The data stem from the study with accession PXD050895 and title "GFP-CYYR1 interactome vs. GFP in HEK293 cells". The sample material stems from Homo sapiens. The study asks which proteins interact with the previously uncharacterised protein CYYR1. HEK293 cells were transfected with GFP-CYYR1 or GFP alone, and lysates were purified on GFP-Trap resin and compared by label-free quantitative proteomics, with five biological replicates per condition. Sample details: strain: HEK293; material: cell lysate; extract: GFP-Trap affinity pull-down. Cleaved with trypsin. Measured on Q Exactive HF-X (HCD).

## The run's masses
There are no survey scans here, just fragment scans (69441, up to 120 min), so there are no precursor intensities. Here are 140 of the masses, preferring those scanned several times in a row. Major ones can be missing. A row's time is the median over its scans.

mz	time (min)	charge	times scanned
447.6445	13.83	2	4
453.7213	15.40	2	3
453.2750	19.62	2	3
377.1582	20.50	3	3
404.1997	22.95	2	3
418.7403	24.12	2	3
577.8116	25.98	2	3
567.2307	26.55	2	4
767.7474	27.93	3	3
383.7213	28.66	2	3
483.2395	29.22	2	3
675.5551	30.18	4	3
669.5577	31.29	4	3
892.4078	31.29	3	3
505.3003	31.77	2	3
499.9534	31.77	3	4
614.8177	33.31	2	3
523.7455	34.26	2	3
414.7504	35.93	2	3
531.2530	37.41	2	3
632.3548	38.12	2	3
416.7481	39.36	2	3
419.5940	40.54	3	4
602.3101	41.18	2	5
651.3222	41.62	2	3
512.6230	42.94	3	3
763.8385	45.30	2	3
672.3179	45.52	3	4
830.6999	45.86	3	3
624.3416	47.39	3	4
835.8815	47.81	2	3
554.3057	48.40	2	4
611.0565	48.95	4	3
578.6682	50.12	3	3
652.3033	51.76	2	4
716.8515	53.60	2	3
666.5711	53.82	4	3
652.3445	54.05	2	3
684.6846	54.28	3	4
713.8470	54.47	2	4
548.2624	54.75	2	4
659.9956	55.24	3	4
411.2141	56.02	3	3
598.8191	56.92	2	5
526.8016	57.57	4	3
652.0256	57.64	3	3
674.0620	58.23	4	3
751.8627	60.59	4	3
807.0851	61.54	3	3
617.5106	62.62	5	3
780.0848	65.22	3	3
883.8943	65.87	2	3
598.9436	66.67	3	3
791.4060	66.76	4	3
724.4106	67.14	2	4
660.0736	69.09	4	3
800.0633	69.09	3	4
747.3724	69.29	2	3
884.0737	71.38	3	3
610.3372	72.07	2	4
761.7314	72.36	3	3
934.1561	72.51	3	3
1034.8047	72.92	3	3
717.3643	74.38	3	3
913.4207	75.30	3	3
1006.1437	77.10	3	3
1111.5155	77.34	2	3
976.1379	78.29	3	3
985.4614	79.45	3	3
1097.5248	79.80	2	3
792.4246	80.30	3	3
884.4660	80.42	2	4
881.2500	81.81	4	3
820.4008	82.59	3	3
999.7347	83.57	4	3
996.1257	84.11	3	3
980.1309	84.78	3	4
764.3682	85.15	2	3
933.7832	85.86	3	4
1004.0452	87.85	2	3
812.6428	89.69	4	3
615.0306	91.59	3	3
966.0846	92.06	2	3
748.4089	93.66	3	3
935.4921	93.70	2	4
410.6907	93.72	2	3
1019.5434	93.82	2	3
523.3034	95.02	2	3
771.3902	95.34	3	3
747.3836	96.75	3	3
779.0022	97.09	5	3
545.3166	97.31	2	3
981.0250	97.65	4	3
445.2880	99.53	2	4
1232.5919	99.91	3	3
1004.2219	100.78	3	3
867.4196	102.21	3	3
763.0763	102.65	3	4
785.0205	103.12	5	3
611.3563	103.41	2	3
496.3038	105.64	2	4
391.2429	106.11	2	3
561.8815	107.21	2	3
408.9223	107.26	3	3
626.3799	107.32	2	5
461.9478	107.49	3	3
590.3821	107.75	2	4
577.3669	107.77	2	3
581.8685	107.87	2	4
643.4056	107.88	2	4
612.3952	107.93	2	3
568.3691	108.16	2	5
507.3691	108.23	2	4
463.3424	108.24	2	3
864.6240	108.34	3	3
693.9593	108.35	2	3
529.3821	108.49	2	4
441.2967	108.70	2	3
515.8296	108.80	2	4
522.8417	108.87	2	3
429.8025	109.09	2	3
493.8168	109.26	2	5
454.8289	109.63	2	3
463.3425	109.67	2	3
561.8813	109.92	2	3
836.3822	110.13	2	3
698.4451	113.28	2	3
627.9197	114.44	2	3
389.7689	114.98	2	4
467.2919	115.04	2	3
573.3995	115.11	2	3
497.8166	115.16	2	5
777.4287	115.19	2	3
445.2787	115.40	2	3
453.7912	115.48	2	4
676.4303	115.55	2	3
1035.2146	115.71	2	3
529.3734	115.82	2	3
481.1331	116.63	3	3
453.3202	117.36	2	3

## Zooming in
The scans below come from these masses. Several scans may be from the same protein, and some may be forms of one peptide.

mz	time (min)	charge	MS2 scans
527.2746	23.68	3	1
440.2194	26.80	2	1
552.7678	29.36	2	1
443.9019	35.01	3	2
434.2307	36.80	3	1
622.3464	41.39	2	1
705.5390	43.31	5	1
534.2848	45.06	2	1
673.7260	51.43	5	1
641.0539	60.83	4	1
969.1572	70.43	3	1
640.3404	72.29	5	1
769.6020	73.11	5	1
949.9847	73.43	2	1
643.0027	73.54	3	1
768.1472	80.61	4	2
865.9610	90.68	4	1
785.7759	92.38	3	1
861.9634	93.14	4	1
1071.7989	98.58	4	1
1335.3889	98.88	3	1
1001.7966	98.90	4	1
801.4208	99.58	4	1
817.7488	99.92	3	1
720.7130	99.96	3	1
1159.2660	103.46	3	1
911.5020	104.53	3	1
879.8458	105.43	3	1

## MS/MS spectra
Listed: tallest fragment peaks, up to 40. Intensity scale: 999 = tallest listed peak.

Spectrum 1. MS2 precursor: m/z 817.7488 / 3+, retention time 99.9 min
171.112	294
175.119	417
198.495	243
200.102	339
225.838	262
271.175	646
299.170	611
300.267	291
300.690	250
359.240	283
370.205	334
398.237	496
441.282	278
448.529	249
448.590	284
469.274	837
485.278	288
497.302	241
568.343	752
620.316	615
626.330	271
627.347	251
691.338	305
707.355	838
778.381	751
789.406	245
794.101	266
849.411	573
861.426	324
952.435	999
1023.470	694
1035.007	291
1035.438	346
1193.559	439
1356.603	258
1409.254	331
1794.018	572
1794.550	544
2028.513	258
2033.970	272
Peaks accounted for: y1+ +R at 175.119, y3+ +AL at 359.240, y6+ +CSA at 620.316, y7+ +S at 707.355, y8+ +A at 778.381, y9+ +A at 849.411, y10+ +C at 952.435, y11+ +A at 1023.470, y13+ +GL at 1193.559, b3+ +AGA at 200.102, b4+ +V at 299.170, b5+ +V at 398.237, b6+ +A at 469.274, b7+ +V at 568.343, y2-NH3+ at 271.175, a6+ at 441.282, internal AV at 171.112
Interpretation: AGAVVAVPTDTLYGLACAASCSAALR (prob. 99%)
Protein: Threonylcarbamoyl-AMP synthase (YRDC, Q86U90)

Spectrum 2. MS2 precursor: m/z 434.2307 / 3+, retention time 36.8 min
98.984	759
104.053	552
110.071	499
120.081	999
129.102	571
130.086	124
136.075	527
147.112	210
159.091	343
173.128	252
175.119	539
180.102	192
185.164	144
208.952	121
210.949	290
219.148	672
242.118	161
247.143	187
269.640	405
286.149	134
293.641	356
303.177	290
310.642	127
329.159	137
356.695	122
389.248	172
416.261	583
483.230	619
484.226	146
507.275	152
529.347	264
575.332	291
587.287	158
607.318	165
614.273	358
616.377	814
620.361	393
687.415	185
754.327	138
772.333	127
Peaks accounted for: y1+ +R at 175.119, y2+ +Q at 303.177, y3+ +I at 416.261, y4+ +L at 529.347, y5+ +S at 616.377, y6+ +A at 687.415, b4+ at 483.230, b4++ at 242.118, b5+ +M at 614.273, b7+ +AS at 772.333, y2-NH3+ at 286.149, b7-H2O+ at 754.327, Imm-M at 104.053
Interpretation: PRDNMASLIQR (prob. 99%)
Protein: 2-aminoethanethiol dioxygenase (ADO, Q96SZ5)

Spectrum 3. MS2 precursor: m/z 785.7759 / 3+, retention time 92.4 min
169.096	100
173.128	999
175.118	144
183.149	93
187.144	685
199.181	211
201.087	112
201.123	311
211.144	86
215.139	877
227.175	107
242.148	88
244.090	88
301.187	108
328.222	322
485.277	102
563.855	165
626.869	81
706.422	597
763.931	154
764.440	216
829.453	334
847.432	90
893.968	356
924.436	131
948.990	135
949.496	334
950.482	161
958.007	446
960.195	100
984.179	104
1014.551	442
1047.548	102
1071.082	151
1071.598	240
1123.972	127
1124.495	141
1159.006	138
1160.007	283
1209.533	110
Peaks accounted for: y1+ +R at 175.118, y9++ at 563.855, y12++ +GVE at 706.422, y13++ +D at 763.931, y15++ +EM at 893.968, y16++ +Q at 958.007, y17++ +I at 1014.551, y18++ +I at 1071.082, b2+ +TL at 215.139, b3+ +I at 328.222, b7+ at 829.453, y16-H2O++ at 948.990, y16-NH3++ at 949.496, a2+ at 187.144, internal PL-CO at 183.149, internal LI-CO at 199.181, internal PL at 211.144, internal LI at 227.175, internal IQ at 242.148
Interpretation: TLIIQEMDGVEPVLYPLLRR (prob. 90%)
Protein: Cytoplasmic dynein 2 heavy chain 1 (DYNC2H1, Q8NCM8)

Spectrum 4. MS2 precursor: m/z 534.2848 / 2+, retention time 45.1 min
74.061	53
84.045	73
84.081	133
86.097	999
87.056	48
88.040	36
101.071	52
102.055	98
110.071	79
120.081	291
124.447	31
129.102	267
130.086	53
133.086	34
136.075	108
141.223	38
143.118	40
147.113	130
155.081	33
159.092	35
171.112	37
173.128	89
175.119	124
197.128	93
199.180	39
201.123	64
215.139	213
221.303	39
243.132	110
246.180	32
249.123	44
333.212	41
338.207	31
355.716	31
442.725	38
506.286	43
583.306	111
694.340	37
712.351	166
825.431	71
Peaks accounted for: y1+ +K at 147.113, y2+ +V at 246.180, y3+ +S at 333.212, y5+ +SY at 583.306, y6+ +E at 712.351, y7+ +I at 825.431, b2+ +EL at 243.132, y1-H2O+ at 129.102, y1-NH3+ at 130.086, y6-H2O+ at 694.340, b3-H2O+ at 338.207, a1+ at 102.055, a2+ at 215.139, Imm-E-H2O at 84.045, Imm-K-NH3 at 84.081, Imm-L/I at 86.097, Imm-Y at 136.075
Interpretation: ELIESYSVK (prob. 99%)
Protein: tRNA (guanine(10)-N(2))-methyltransferase TRMT11 (TRMT11, Q7Z4G4)

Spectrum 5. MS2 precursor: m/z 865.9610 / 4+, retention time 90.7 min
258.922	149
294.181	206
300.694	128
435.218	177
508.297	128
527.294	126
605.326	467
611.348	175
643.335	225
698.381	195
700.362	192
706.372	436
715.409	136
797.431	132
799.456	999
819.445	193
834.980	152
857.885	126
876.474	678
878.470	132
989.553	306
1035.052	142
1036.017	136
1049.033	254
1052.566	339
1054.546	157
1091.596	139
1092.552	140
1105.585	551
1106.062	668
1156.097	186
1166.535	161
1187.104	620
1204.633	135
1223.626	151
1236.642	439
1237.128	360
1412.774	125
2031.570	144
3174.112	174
Peaks accounted for: y5+ at 435.218, y7+ +GI at 605.326, y8+ +T at 706.372, y9+ +L at 819.445, y10+ +G at 876.474, y11+ +I at 989.553, b18++ at 1049.033, b19++ +L at 1105.585, b20++ +Y at 1187.104, b21++ +V at 1236.642, b7-NH3+ at 797.431
Interpretation: M(+15.99)LGNLLRPPYERPELPTCLYVIGLTGISGSGK (prob. 90%)
Protein: Bifunctional coenzyme A synthase (COASY, Q13057)

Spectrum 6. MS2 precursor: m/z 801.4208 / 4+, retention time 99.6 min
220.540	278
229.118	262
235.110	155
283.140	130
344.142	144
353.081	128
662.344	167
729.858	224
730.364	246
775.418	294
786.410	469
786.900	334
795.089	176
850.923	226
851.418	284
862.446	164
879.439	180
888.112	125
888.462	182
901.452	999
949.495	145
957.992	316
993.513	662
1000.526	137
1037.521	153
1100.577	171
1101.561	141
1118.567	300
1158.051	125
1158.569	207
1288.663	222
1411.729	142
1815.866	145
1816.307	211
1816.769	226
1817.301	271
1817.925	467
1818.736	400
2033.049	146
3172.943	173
Peaks accounted for: y13++ at 729.858, y14++ +L at 786.410, y15++ +E at 850.923, y16++ +T at 901.452, y17++ +I at 957.992, y18++ +A at 993.513, y20++ +DV at 1100.577, y21++ +D at 1158.051, b6+ at 662.344, b7+ +I at 775.418, b10+ +LDD at 1118.567, b12+ +VA at 1288.663, y17-NH3++ at 949.495, b10-NH3+ at 1101.561, internal LD at 229.118, internal LDD at 344.142, y13++ iso1 at 730.364, y15++ iso1 at 851.418
Interpretation: AKDFSLILDDVAITELSFSREYTAAVEAK (prob. 90%)
Protein: Prohibitin-2 (PHB2, Q99623)

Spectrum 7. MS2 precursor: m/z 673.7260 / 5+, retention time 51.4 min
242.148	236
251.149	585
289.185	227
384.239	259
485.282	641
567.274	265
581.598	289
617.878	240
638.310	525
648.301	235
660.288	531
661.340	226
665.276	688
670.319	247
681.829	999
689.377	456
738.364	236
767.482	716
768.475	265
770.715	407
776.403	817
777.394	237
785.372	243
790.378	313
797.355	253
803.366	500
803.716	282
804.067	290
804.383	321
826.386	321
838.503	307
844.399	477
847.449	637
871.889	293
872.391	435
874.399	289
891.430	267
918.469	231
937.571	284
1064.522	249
Peaks accounted for: y11++ at 681.829, y12++ +L at 738.364, b13++ at 803.366, b14++ +H at 871.889, b14+++ at 581.598, prec-NH3^5 at 670.319, b14++ iso1 at 872.391
Interpretation: FENRDQYSHLLSDHFLPYQGHNSFREK (prob. 60%) or something else (prob. 40%)
Protein: tRNA (guanine(10)-N(2))-methyltransferase TRMT11 (TRMT11, Q7Z4G4), if the peptide is right

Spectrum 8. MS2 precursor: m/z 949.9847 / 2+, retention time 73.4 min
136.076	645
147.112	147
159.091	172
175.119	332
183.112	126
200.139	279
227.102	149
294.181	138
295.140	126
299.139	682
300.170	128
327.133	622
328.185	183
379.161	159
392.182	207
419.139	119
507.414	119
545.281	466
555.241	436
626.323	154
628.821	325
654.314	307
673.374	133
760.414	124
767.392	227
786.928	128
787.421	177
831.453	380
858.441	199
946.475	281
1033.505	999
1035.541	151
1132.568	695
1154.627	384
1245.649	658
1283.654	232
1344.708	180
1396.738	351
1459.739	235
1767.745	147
Peaks accounted for: y1+ +R at 175.119, y4+ +PSW at 545.281, y5+ +K at 673.374, y6+ +S at 760.414, y7+ +A at 831.453, y8+ +D at 946.475, y9+ +S at 1033.505, y10+ +V at 1132.568, y11+ +L at 1245.649, y12+ +V at 1344.708, y13+ +D at 1459.739, y14++ +L at 786.928, b2+ +YY at 327.133, b4+ +LD at 555.241, b5+ +V at 654.314, b6+ +L at 767.392, a2+ at 299.139, internal LDV at 328.185, internal YLD at 392.182, Imm-Y at 136.076, Imm-W at 159.091
Interpretation: YYLDVLVSDASKPSWR (prob. 99%)
Protein: tRNA (guanine(10)-N(2))-methyltransferase TRMT11 (TRMT11, Q7Z4G4)

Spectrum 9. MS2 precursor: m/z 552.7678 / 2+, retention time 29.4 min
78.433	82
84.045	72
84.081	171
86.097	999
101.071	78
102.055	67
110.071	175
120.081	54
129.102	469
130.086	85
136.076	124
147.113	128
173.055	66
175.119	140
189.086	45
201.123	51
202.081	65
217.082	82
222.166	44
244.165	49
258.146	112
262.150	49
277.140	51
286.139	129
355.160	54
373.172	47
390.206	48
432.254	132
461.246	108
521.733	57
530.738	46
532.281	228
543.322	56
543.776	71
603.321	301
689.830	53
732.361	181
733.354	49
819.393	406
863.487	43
Peaks accounted for: y1+ +R at 175.119, y2+ +S at 262.150, y3+ +Q at 390.206, y4+ +A at 461.246, y5+ +A at 532.281, y6+ +A at 603.321, y7+ +E at 732.361, y8+ +S at 819.393, b2+ +DG at 173.055, b3+ +L at 286.139, b4+ +S at 373.172, b4-H2O+ at 355.160, a3+ at 258.146, internal SE-CO at 189.086, internal LS at 201.123, internal SE at 217.082, Imm-E-H2O at 84.045, Imm-L/I at 86.097, Imm-Q at 101.071, Imm-E at 102.055
Interpretation: DGLSEAAAQSR (prob. 99%)
Protein: Bifunctional coenzyme A synthase (COASY, Q13057)

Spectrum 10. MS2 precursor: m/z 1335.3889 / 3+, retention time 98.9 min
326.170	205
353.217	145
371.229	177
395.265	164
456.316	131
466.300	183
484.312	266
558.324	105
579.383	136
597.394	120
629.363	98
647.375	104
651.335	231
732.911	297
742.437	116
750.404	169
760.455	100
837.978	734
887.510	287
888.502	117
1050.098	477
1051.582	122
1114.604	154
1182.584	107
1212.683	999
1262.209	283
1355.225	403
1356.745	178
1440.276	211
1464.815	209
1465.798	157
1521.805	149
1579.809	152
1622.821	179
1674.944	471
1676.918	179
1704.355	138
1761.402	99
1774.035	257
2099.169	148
Peaks accounted for: y6+ at 558.324, y15+ at 1464.815, y15++ at 732.911, y17+ +PL at 1674.944, y17++ at 837.978, y18+ +V at 1774.035, y18++ at 887.510, y21+ +PLD at 2099.169, y21++ at 1050.098, y22++ +E at 1114.604, y24++ +PV at 1212.683, y25++ +V at 1262.209, y27++ +GE at 1355.225, y29++ +GI at 1440.276, y30++ +Y at 1521.805, b4+ at 371.229, b5+ +L at 484.312, b6+ +L at 597.394, b7+ +Y at 760.455, b11+ at 1182.584, b4-H2O+ at 353.217, b5-H2O+ at 466.300, b6-H2O+ at 579.383, b7-H2O+ at 742.437, a5+ at 456.316, internal EVP at 326.170, internal PVEPLD at 651.335
Interpretation: LASVLLYSDYGIGEVPVEPLDVPLPSTIRPASPVAGSPK (prob. 90%)
Protein: Bifunctional coenzyme A synthase (COASY, Q13057)

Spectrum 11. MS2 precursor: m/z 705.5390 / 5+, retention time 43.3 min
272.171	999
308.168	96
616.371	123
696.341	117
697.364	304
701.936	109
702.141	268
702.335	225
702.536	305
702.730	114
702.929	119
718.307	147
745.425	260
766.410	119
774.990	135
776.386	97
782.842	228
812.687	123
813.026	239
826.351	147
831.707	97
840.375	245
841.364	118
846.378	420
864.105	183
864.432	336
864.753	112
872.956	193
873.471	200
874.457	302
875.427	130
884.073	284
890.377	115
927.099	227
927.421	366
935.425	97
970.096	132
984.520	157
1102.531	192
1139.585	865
Peaks accounted for: no assignments
Interpretation: no reliable match

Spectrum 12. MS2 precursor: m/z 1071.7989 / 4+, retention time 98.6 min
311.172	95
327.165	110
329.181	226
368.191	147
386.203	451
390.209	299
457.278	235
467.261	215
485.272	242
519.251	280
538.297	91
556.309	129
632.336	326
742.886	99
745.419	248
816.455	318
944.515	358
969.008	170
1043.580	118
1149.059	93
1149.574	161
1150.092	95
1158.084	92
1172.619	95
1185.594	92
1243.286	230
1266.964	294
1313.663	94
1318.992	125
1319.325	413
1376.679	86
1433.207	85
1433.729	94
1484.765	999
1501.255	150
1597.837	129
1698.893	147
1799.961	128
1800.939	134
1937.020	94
Peaks accounted for: y4+ at 390.209, y5+ +E at 519.251, y6+ +L at 632.336, y7+ +L at 745.419, y8+ +A at 816.455, y9+ +Q at 944.515, y10+ +V at 1043.580, y11+ +E at 1172.619, y14+ +PSQ at 1484.765, y14++ at 742.886, y15+ +L at 1597.837, y16+ +T at 1698.893, y17+ +T at 1799.961, y18+ +H at 1937.020, y18++ at 969.008, y25++ at 1376.679, y37+++ at 1319.325, b3+ +SLQ at 329.181, b4+ +G at 386.203, b5+ +V at 485.272, b6+ +A at 556.309, b3-H2O+ at 311.172, b4-H2O+ at 368.191, b5-H2O+ at 467.261, b6-H2O+ at 538.297, a5+ at 457.278
Interpretation: SLQGVAGVQDVEVHLEDQ(+0.98)MVLVHTTLPSQEVQALLEGTGR (prob. 35%) or SLQGVAGVQ(+0.98)DVEVHLEDQMVLVHTTLPSQEVQALLEGTGR (prob. 30%) or SLQGVAGVQDVEVHLEDQMVLVHTTLPSQEVQALLEGTGR picked at isotope +1 (prob. 15%) or something else (prob. 20%)
Protein: Copper chaperone for superoxide dismutase (CCS, O14618), if the peptide is right

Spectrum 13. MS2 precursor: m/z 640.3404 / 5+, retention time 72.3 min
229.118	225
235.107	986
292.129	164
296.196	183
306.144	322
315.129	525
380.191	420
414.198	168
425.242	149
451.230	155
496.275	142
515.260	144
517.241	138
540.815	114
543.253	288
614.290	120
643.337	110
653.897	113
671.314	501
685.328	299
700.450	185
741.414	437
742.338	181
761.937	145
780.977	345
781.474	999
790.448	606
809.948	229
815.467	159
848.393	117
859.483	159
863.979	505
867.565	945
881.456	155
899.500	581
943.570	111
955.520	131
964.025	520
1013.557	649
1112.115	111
Peaks accounted for: y6+ at 700.450, y7+ +D at 815.467, y8+ +K at 943.570, y9++ +H at 540.815, y11++ +IL at 653.897, y13++ +TD at 761.937, y14++ +G at 790.448, y15++ +F at 863.979, y16++ +A at 899.500, y17++ +E at 964.025, y18++ +V at 1013.557, y20+++ +PV at 741.414, b2+ +AY at 235.107, b3+ +A at 306.144, b6+ +PGG at 517.241, b7+ +P at 614.290, b8+ +A at 685.328, b9+ +Y at 848.393, internal VE at 229.118, internal YQ at 292.129, internal PVV at 296.196, internal PGGPA at 380.191, internal PVVEA at 496.275, internal PGGPAY at 543.253
Interpretation: AYAPGGPAYQPVVEAFGTDILHKDGIINRK (prob. 99%)
Protein: Bifunctional coenzyme A synthase (COASY, Q13057)

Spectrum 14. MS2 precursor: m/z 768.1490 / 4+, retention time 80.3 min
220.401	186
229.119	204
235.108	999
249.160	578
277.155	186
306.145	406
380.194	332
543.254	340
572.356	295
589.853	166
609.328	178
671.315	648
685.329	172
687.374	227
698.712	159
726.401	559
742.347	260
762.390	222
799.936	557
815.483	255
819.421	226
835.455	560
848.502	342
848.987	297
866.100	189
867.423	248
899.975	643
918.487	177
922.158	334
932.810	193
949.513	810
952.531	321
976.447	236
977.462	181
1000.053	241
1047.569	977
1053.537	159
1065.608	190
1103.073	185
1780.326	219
Against scan 13, the neutral mass is about 128.10 Da lighter. The peaks in common include that scan's b2+, b3+ and b8+. Moved by the same mass, divided by the ion's charge: that scan's y6+ to 572.356 (y5+ here), y7+ to 687.374 (y6+ here), y11++ to 589.853 (y10++ here), y14++ to 726.401 (y13++ here), y15++ to 799.936 (y14++ here).
Peaks accounted for: y5+ at 572.356, y6+ +D at 687.374, y8+ +HK at 952.531, y9+ +L at 1065.608, y10++ +I at 589.853, y13++ +GTD at 726.401, y14++ +F at 799.936, y15++ +A at 835.455, y16++ +E at 899.975, y17++ +V at 949.513, y19++ +PV at 1047.569, y19+++ at 698.712, y26+++ at 922.158, b2+ +AY at 235.108, b3+ +A at 306.145, b8+ at 685.329, b10+ +YQ at 976.447, internal VE at 229.119, internal PGGPA at 380.194, internal PGGPAY at 543.254
Interpretation: AYAPGGPAYQPVVEAFGTDILHKDGIINR (prob. 99%)
Protein: Bifunctional coenzyme A synthase (COASY, Q13057)

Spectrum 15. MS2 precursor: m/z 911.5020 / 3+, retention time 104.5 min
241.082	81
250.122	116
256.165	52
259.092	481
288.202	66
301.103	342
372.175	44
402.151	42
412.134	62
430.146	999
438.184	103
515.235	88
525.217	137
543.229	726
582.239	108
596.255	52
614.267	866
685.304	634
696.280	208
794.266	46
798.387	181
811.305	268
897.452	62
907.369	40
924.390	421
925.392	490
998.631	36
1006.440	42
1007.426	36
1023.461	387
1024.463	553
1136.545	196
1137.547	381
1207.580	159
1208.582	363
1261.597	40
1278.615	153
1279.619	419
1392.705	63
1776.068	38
Peaks accounted for: y2+ +LR at 288.202, y8+ at 998.631
Interpretation: FRLENDLEELALYQIQLLKDLR (prob. 60%) or something else (prob. 40%)
Protein: Bifunctional coenzyme A synthase (COASY, Q13057), if the peptide is right

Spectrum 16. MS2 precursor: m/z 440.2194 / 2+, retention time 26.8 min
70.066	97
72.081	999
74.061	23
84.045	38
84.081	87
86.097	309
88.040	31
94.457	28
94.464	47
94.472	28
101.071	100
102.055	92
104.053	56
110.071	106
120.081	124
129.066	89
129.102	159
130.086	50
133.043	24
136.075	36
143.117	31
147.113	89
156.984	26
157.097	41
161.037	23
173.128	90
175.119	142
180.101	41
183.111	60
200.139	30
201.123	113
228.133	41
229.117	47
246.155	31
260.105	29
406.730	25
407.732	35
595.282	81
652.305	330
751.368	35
Peaks accounted for: y1+ +R at 175.119, y5+ at 595.282, y6+ +G at 652.305, y7+ +V at 751.368, b2+ +GA at 129.066, b3+ +V at 228.133, a2+ at 101.071, a3+ at 200.139, internal VG-CO at 129.102, internal VG at 157.097, Imm-V at 72.081, Imm-T at 74.061, Imm-D at 88.040, Imm-F at 120.081
Interpretation: GAVGGTFDR (prob. 98%)
Protein: Bifunctional coenzyme A synthase (COASY, Q13057)

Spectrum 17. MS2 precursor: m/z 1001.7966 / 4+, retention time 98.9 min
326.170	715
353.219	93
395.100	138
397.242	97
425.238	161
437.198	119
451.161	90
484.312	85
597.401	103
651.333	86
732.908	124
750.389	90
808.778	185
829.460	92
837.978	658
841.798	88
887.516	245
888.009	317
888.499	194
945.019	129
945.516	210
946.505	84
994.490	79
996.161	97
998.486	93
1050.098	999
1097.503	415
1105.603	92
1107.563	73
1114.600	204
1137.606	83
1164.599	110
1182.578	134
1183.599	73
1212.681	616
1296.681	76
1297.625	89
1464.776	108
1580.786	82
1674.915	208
The same neutral mass as scan 10, at another charge and at about the same time. The peaks in common include scan 10's b5+, b6+, y15++, y17++, y18++, y21++, y22++ and y24++.
Peaks accounted for: y15++ at 732.908, y17++ +PL at 837.978, y18++ +V at 887.516, y19++ +D at 945.019, y21++ +PL at 1050.098, y22++ +E at 1114.600, y24++ +PV at 1212.681, y24+++ at 808.778, y25+++ +V at 841.798, b5+ at 484.312, b6+ +L at 597.401, y17-NH3++ at 829.460, y22-H2O++ at 1105.603, b4-H2O+ at 353.219, b10-H2O+ at 1107.563, b11-H2O+ at 1164.599, internal EVP at 326.170, internal EVPV at 425.238, internal PVEPLD at 651.333, y18++ iso1 at 888.009, y19++ iso1 at 945.516
Interpretation: LASVLLYSDYGIGEVPVEPLDVPLPSTIRPASPVAGSPK (prob. 90%)
Protein: Bifunctional coenzyme A synthase (COASY, Q13057)

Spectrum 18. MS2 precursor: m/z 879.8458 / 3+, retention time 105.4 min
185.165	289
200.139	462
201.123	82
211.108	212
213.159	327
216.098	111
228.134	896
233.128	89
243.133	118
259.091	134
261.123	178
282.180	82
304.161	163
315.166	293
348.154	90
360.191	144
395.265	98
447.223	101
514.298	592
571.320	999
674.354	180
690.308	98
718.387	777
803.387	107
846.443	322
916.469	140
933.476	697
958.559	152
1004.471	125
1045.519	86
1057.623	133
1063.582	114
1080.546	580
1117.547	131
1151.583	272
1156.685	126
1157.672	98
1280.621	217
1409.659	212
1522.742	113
Peaks accounted for: y9+ at 958.559, y10+ +V at 1057.623, y11+ +V at 1156.685, y20++ at 1063.582, b2+ +VL at 213.159, b4-H2O+ at 395.265, a2+ at 185.165
Interpretation: VLLSVACILAQEQLVVGVADKDLLK (prob. 60%) or something else (prob. 40%)
Protein: Bifunctional coenzyme A synthase (COASY, Q13057), if the peptide is right

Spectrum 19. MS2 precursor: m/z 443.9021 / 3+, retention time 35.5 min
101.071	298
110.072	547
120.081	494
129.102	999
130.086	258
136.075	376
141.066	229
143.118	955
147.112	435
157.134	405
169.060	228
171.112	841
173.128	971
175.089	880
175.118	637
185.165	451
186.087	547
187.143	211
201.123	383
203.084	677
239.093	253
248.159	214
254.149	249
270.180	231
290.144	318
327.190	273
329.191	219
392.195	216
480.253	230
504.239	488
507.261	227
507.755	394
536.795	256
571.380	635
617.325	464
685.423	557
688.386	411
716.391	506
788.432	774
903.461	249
Peaks accounted for: y1+ +R at 175.118, y5++ at 327.190, y7+ +YS at 903.461, b2+ +AN at 186.087, y8-H2O++ at 507.261, y8-NH3++ at 507.755, b2-NH3+ at 169.060, Imm-Q at 101.071, Imm-H at 110.072, Imm-Y at 136.075
Interpretation: ANIQYSHVLER (prob. 90%)
Protein: Cytoplasmic dynein 2 heavy chain 1 (DYNC2H1, Q8NCM8)

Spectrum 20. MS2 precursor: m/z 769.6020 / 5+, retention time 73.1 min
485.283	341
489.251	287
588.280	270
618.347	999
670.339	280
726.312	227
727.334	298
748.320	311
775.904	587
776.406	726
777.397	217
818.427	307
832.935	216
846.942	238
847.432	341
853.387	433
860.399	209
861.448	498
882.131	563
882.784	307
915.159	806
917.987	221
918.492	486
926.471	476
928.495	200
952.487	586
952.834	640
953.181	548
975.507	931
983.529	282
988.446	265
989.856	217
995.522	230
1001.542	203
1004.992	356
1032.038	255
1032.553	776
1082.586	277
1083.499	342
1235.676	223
Peaks accounted for: y10+ at 1235.676, y10++ at 618.347, y12++ +WE at 775.904, y15++ +STL at 926.471, y17++ +VL at 1032.553, y22+++ at 882.131, y23+++ +V at 915.159, y24+++ +L at 952.834, y25+++ +Q at 995.522, b5+ at 588.280, b8+ +SGQ at 860.399, b9+ +Q at 988.446, y15-NH3++ at 917.987, y12++ iso1 at 776.406
Interpretation: LQSQMSGQQLVEQSHVVLSTLWEPHITQRQVEK (prob. 90%)
Protein: Bifunctional coenzyme A synthase (COASY, Q13057)

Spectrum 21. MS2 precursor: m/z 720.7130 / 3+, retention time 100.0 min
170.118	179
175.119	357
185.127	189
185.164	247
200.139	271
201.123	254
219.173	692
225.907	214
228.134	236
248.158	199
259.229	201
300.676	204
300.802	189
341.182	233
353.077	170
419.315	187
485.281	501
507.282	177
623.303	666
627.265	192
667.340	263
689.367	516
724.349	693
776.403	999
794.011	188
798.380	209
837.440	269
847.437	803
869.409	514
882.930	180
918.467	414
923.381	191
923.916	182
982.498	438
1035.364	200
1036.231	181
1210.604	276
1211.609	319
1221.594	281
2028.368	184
Peaks accounted for: y2+ +TK at 248.158, y5+ +PYD at 623.303, y6+ +T at 724.349, y7+ +L at 837.440, b5+ at 667.340, b6+ +M at 798.380, b7+ +A at 869.409, b8+ +I at 982.498, b10+ +ID at 1210.604, b10+ iso1 at 1211.609
Interpretation: KEVYFMAIIDILTPYDTK (prob. 99%)
Protein: Phosphatidylinositol 5-phosphate 4-kinase type-2 beta (PIP4K2B, P78356)

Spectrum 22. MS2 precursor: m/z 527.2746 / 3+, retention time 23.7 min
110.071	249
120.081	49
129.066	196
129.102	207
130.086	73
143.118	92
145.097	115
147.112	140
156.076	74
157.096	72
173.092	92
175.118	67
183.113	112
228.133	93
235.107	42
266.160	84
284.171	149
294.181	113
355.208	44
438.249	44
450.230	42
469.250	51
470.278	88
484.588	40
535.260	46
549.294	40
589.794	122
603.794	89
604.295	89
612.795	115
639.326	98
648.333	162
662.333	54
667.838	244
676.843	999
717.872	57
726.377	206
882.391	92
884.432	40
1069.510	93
Peaks accounted for: y1+ +K at 147.112, y2+ +H at 284.171, y3+ +A at 355.208, y4+ +N at 469.250, y7++ +RLH at 438.249, y11++ at 648.333, y12++ +G at 676.843, y13++ +V at 726.377, y13+++ at 484.588, b2+ +GA at 129.066, b3+ +V at 228.133, y1-H2O+ at 129.102, y1-NH3+ at 130.086, y2-H2O+ at 266.160, y11-H2O++ at 639.326, y12-H2O++ at 667.838, b12-H2O++ at 604.295, internal VG at 157.096, Imm-H at 110.071, Imm-F at 120.081
Interpretation: GAVGGTFDRLHNAHK (prob. 99%)
Protein: Bifunctional coenzyme A synthase (COASY, Q13057)

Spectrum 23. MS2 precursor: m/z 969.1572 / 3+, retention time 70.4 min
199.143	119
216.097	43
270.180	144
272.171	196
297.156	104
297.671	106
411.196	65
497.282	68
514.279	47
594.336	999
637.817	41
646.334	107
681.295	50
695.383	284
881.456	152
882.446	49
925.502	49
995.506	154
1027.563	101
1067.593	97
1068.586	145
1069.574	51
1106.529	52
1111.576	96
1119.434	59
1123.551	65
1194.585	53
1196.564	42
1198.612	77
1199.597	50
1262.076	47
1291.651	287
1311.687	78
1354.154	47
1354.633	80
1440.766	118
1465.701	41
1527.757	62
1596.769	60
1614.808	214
Peaks accounted for: y2+ +PR at 272.171, y4+ +PQ at 497.282, y5+ +P at 594.336, y5++ at 297.671, y6+ +T at 695.383, y7+ +W at 881.456, y8+ +N at 995.506, y9+ +Q at 1123.551, y10+ +A at 1194.585, y11+ +P at 1291.651, y11++ at 646.334, y13+ +SS at 1465.701, y24++ at 1354.154, b2+ +VV at 199.143, b3+ +A at 270.180, b9+ at 925.502, b10+ +W at 1111.576, b11+ +S at 1198.612, b12+ +L at 1311.687, b13+ +E at 1440.766, b14+ +S at 1527.757, b15+ +S at 1614.808, y9-NH3+ at 1106.529, y11-NH3++ at 637.817, b22-NH3++ at 1196.564, internal PAQ at 297.156, internal PAQN at 411.196
Interpretation: VVALAEGREWSLESSPAQNWTPPQPR (prob. 99%)
Protein: ADP-ribosylation factor GTPase-activating protein 1 (ARFGAP1, Q8N6T3)

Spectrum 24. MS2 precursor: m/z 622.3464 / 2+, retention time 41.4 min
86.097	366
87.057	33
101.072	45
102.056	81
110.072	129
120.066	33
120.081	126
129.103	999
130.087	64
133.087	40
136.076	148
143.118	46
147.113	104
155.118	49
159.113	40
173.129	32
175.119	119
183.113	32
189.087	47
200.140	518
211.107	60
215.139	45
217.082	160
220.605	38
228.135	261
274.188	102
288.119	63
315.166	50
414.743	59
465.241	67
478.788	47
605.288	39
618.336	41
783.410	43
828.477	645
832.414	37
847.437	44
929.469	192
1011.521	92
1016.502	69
Peaks accounted for: y1+ +R at 175.119, y6+ at 618.336, y8+ +PL at 828.477, y8++ at 414.743, y9++ +K at 478.788, b2+ +SE at 217.082, b3+ +A at 288.119, a2+ at 189.087, Imm-L/I at 86.097, Imm-E at 102.056
Interpretation: SEAKPLAVCLGR (prob. 90%)
Protein: Threonylcarbamoyl-AMP synthase (YRDC, Q86U90)

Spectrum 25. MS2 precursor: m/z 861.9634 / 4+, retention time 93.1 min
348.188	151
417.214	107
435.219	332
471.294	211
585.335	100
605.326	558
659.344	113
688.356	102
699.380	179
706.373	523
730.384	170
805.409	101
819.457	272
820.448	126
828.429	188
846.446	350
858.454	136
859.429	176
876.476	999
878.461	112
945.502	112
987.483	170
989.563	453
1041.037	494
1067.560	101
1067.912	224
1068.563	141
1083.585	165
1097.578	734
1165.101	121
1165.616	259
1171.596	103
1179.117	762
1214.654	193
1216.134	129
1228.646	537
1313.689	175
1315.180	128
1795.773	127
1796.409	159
Against scan 5, the neutral mass is about 15.99 Da lighter. Shared peaks include scan 5's y5+, y7+, y8+, y9+, y10+ and y11+. Shifted by that mass, divided by the ion's charge: scan 5's b18++ to 1041.037, b19++ to 1097.578, b20++ to 1179.117, b21++ to 1228.646.
Peaks accounted for: y4+ at 348.188, y5+ +S at 435.219, y7+ +GI at 605.326, y8+ +T at 706.373, y9+ +L at 819.457, y10+ +G at 876.476, y11+ +I at 989.563, b18++ at 1041.037, b19++ +L at 1097.578, b20++ +Y at 1179.117, b21++ +V at 1228.646, b23++ +IG at 1313.689, y5-H2O+ at 417.214, y8-H2O+ at 688.356, y19-H2O++ at 945.502, y25-H2O++ at 1315.180
Interpretation: MLGNLLRPPYERPELPTCLYVIGLTGISGSGK (prob. 90%)
Protein: Bifunctional coenzyme A synthase (COASY, Q13057)
Probable co-eluting peptide: PSSLLGAAMPASTSAAALQEALENAGR/3 at m/z 862.11, with y6+ at 659.344, y7+ at 730.384, b9+ at 828.429, y8+ at 859.429, y9+ at 987.483

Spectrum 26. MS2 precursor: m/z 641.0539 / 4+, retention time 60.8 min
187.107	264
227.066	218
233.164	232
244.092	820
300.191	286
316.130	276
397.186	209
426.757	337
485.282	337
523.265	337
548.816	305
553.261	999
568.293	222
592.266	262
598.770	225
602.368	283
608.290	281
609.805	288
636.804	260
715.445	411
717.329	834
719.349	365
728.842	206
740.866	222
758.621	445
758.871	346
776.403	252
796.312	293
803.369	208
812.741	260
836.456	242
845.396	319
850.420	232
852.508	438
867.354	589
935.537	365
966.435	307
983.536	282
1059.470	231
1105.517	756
Peaks accounted for: y4+ at 523.265, y6+ +GH at 717.329, y7+ +Q at 845.396, y9+ +PY at 1105.517, y9++ at 553.261, y10++ +L at 609.805, b2+ +DQ at 244.092, b5++ +YSH at 316.130, b9+ at 1059.470, b10++ +H at 598.770, b12++ +FL at 728.842, b2-NH3+ at 227.066, prec-NH3++++ at 636.804
Interpretation: DQYSHLLSDHFLPYQGHNSFR (prob. 90%)
Protein: tRNA (guanine(10)-N(2))-methyltransferase TRMT11 (TRMT11, Q7Z4G4)

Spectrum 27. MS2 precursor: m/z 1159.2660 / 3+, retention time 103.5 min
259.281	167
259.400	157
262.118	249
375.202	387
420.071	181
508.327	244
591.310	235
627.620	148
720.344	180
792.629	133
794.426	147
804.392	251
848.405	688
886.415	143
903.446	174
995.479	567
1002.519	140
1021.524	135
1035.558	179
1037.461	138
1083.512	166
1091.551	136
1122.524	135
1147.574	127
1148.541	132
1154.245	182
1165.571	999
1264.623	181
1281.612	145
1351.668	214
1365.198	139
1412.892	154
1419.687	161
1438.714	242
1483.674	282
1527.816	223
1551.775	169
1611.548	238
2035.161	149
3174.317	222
Peaks accounted for: y5+ at 591.310, y6+ +E at 720.344, y8+ +GA at 848.405, y9+ +F at 995.479, y11+ +GL at 1165.571, y12+ +V at 1264.623, y13+ +S at 1351.668, y14+ +S at 1438.714, y15+ +L at 1551.775, b2+ +NF at 262.118, b3+ +I at 375.202, b7+ at 804.392, b8+ +V at 903.446, b9+ +V at 1002.519, y10-NH3+ at 1091.551, y11-H2O+ at 1147.574, y11-NH3+ at 1148.541, b8-NH3+ at 886.415
Interpretation: NFIQTEAVVSKPFSLFDLSSVGLFGAETQQSK picked at isotope +1 (prob. 90%)
Protein: AP-4 complex subunit mu-1 (AP4M1, O00189)

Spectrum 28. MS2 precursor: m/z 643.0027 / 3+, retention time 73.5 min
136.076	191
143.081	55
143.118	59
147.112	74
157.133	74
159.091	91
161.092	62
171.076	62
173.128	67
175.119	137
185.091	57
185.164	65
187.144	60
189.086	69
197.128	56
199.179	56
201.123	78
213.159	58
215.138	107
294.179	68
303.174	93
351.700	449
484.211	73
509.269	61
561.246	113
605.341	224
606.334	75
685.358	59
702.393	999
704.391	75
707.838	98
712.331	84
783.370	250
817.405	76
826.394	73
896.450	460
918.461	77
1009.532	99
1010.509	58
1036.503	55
Peaks accounted for: y1+ +R at 175.119, y5+ at 605.341, y5++ at 303.174, y6+ +P at 702.393, y6++ at 351.700, y8+ +TD at 918.461, b6+ at 712.331, b7+ +A at 783.370, b8+ +I at 896.450, b9+ +I at 1009.532, internal IT-CO at 187.144, internal IT-H2O at 197.128, internal IT at 215.138, Imm-Y at 136.076
Interpretation: KGTYFDAIITDPPYGIR (prob. 99%)
Protein: tRNA (guanine(10)-N(2))-methyltransferase TRMT11 (TRMT11, Q7Z4G4)

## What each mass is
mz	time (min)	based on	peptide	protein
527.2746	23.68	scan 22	GAVGGTFDRLHNAHK	COASY
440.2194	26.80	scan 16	GAVGGTFDR	COASY
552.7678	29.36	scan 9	DGLSEAAAQSR	COASY
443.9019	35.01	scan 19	ANIQYSHVLER	DYNC2H1
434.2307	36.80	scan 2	PRDNMASLIQR	ADO
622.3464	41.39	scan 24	SEAKPLAVCLGR	YRDC
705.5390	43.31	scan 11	unassigned	-
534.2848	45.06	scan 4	ELIESYSVK	TRMT11
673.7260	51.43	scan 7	FENRDQYSHLLSDHFLPYQGHNSFREK (uncertain)	TRMT11, if the peptide is right
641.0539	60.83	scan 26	DQYSHLLSDHFLPYQGHNSFR	TRMT11
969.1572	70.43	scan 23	VVALAEGREWSLESSPAQNWTPPQPR	ARFGAP1
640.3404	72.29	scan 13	AYAPGGPAYQPVVEAFGTDILHKDGIINRK	COASY
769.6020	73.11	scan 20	LQSQMSGQQLVEQSHVVLSTLWEPHITQRQVEK	COASY
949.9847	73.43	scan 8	YYLDVLVSDASKPSWR	TRMT11
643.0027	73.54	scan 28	KGTYFDAIITDPPYGIR	TRMT11
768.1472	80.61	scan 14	AYAPGGPAYQPVVEAFGTDILHKDGIINR	COASY
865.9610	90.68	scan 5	M(+15.99)LGNLLRPPYERPELPTCLYVIGLTGISGSGK	COASY
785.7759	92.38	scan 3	TLIIQEMDGVEPVLYPLLRR	DYNC2H1
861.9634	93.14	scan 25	MLGNLLRPPYERPELPTCLYVIGLTGISGSGK	COASY
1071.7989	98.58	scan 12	SLQGVAGVQDVEVHLEDQ(+0.98)MVLVHTTLPSQEVQALLEGTGR (only a guess)	CCS, if the peptide is right
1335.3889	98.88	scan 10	LASVLLYSDYGIGEVPVEPLDVPLPSTIRPASPVAGSPK	COASY
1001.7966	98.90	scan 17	LASVLLYSDYGIGEVPVEPLDVPLPSTIRPASPVAGSPK	COASY
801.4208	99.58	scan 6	AKDFSLILDDVAITELSFSREYTAAVEAK	PHB2
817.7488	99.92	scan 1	AGAVVAVPTDTLYGLACAASCSAALR	YRDC
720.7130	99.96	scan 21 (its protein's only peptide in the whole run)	KEVYFMAIIDILTPYDTK	PIP4K2B (rests on one peptide)
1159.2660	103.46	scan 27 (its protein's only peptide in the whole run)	NFIQTEAVVSKPFSLFDLSSVGLFGAETQQSK picked at isotope +1	AP4M1 (rests on one peptide)
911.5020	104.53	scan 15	FRLENDLEELALYQIQLLKDLR (uncertain)	COASY, if the peptide is right
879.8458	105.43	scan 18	VLLSVACILAQEQLVVGVADKDLLK (uncertain)	COASY, if the peptide is right

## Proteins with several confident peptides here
- Scans 1 and 24: 2 peptides of Threonylcarbamoyl-AMP synthase (YRDC, Q86U90). These scans cover residues 79-104 and 113-124 of its 279 residues.
- Scans 3 and 19: 2 peptides of Cytoplasmic dynein 2 heavy chain 1 (DYNC2H1, Q8NCM8). These scans cover residues 3095-3105 and 3323-3342 of its 4307 residues.
- Scans 4, 8, 26 and 28: 4 peptides of tRNA (guanine(10)-N(2))-methyltransferase TRMT11 (TRMT11, Q7Z4G4). These scans cover residues 181-189, 282-314 and 423-443 of its 463 residues. Scan 7 may belong here too.
- Scans 5, 9, 10, 13, 14, 16, 17, 20, 22 and 25: 8 peptides of Bifunctional coenzyme A synthase (COASY, Q13057). These scans cover residues 147-185, 194-208, 340-371, 395-424 and 504-547 of its 564 residues. Scans 15 and 18 may belong here too.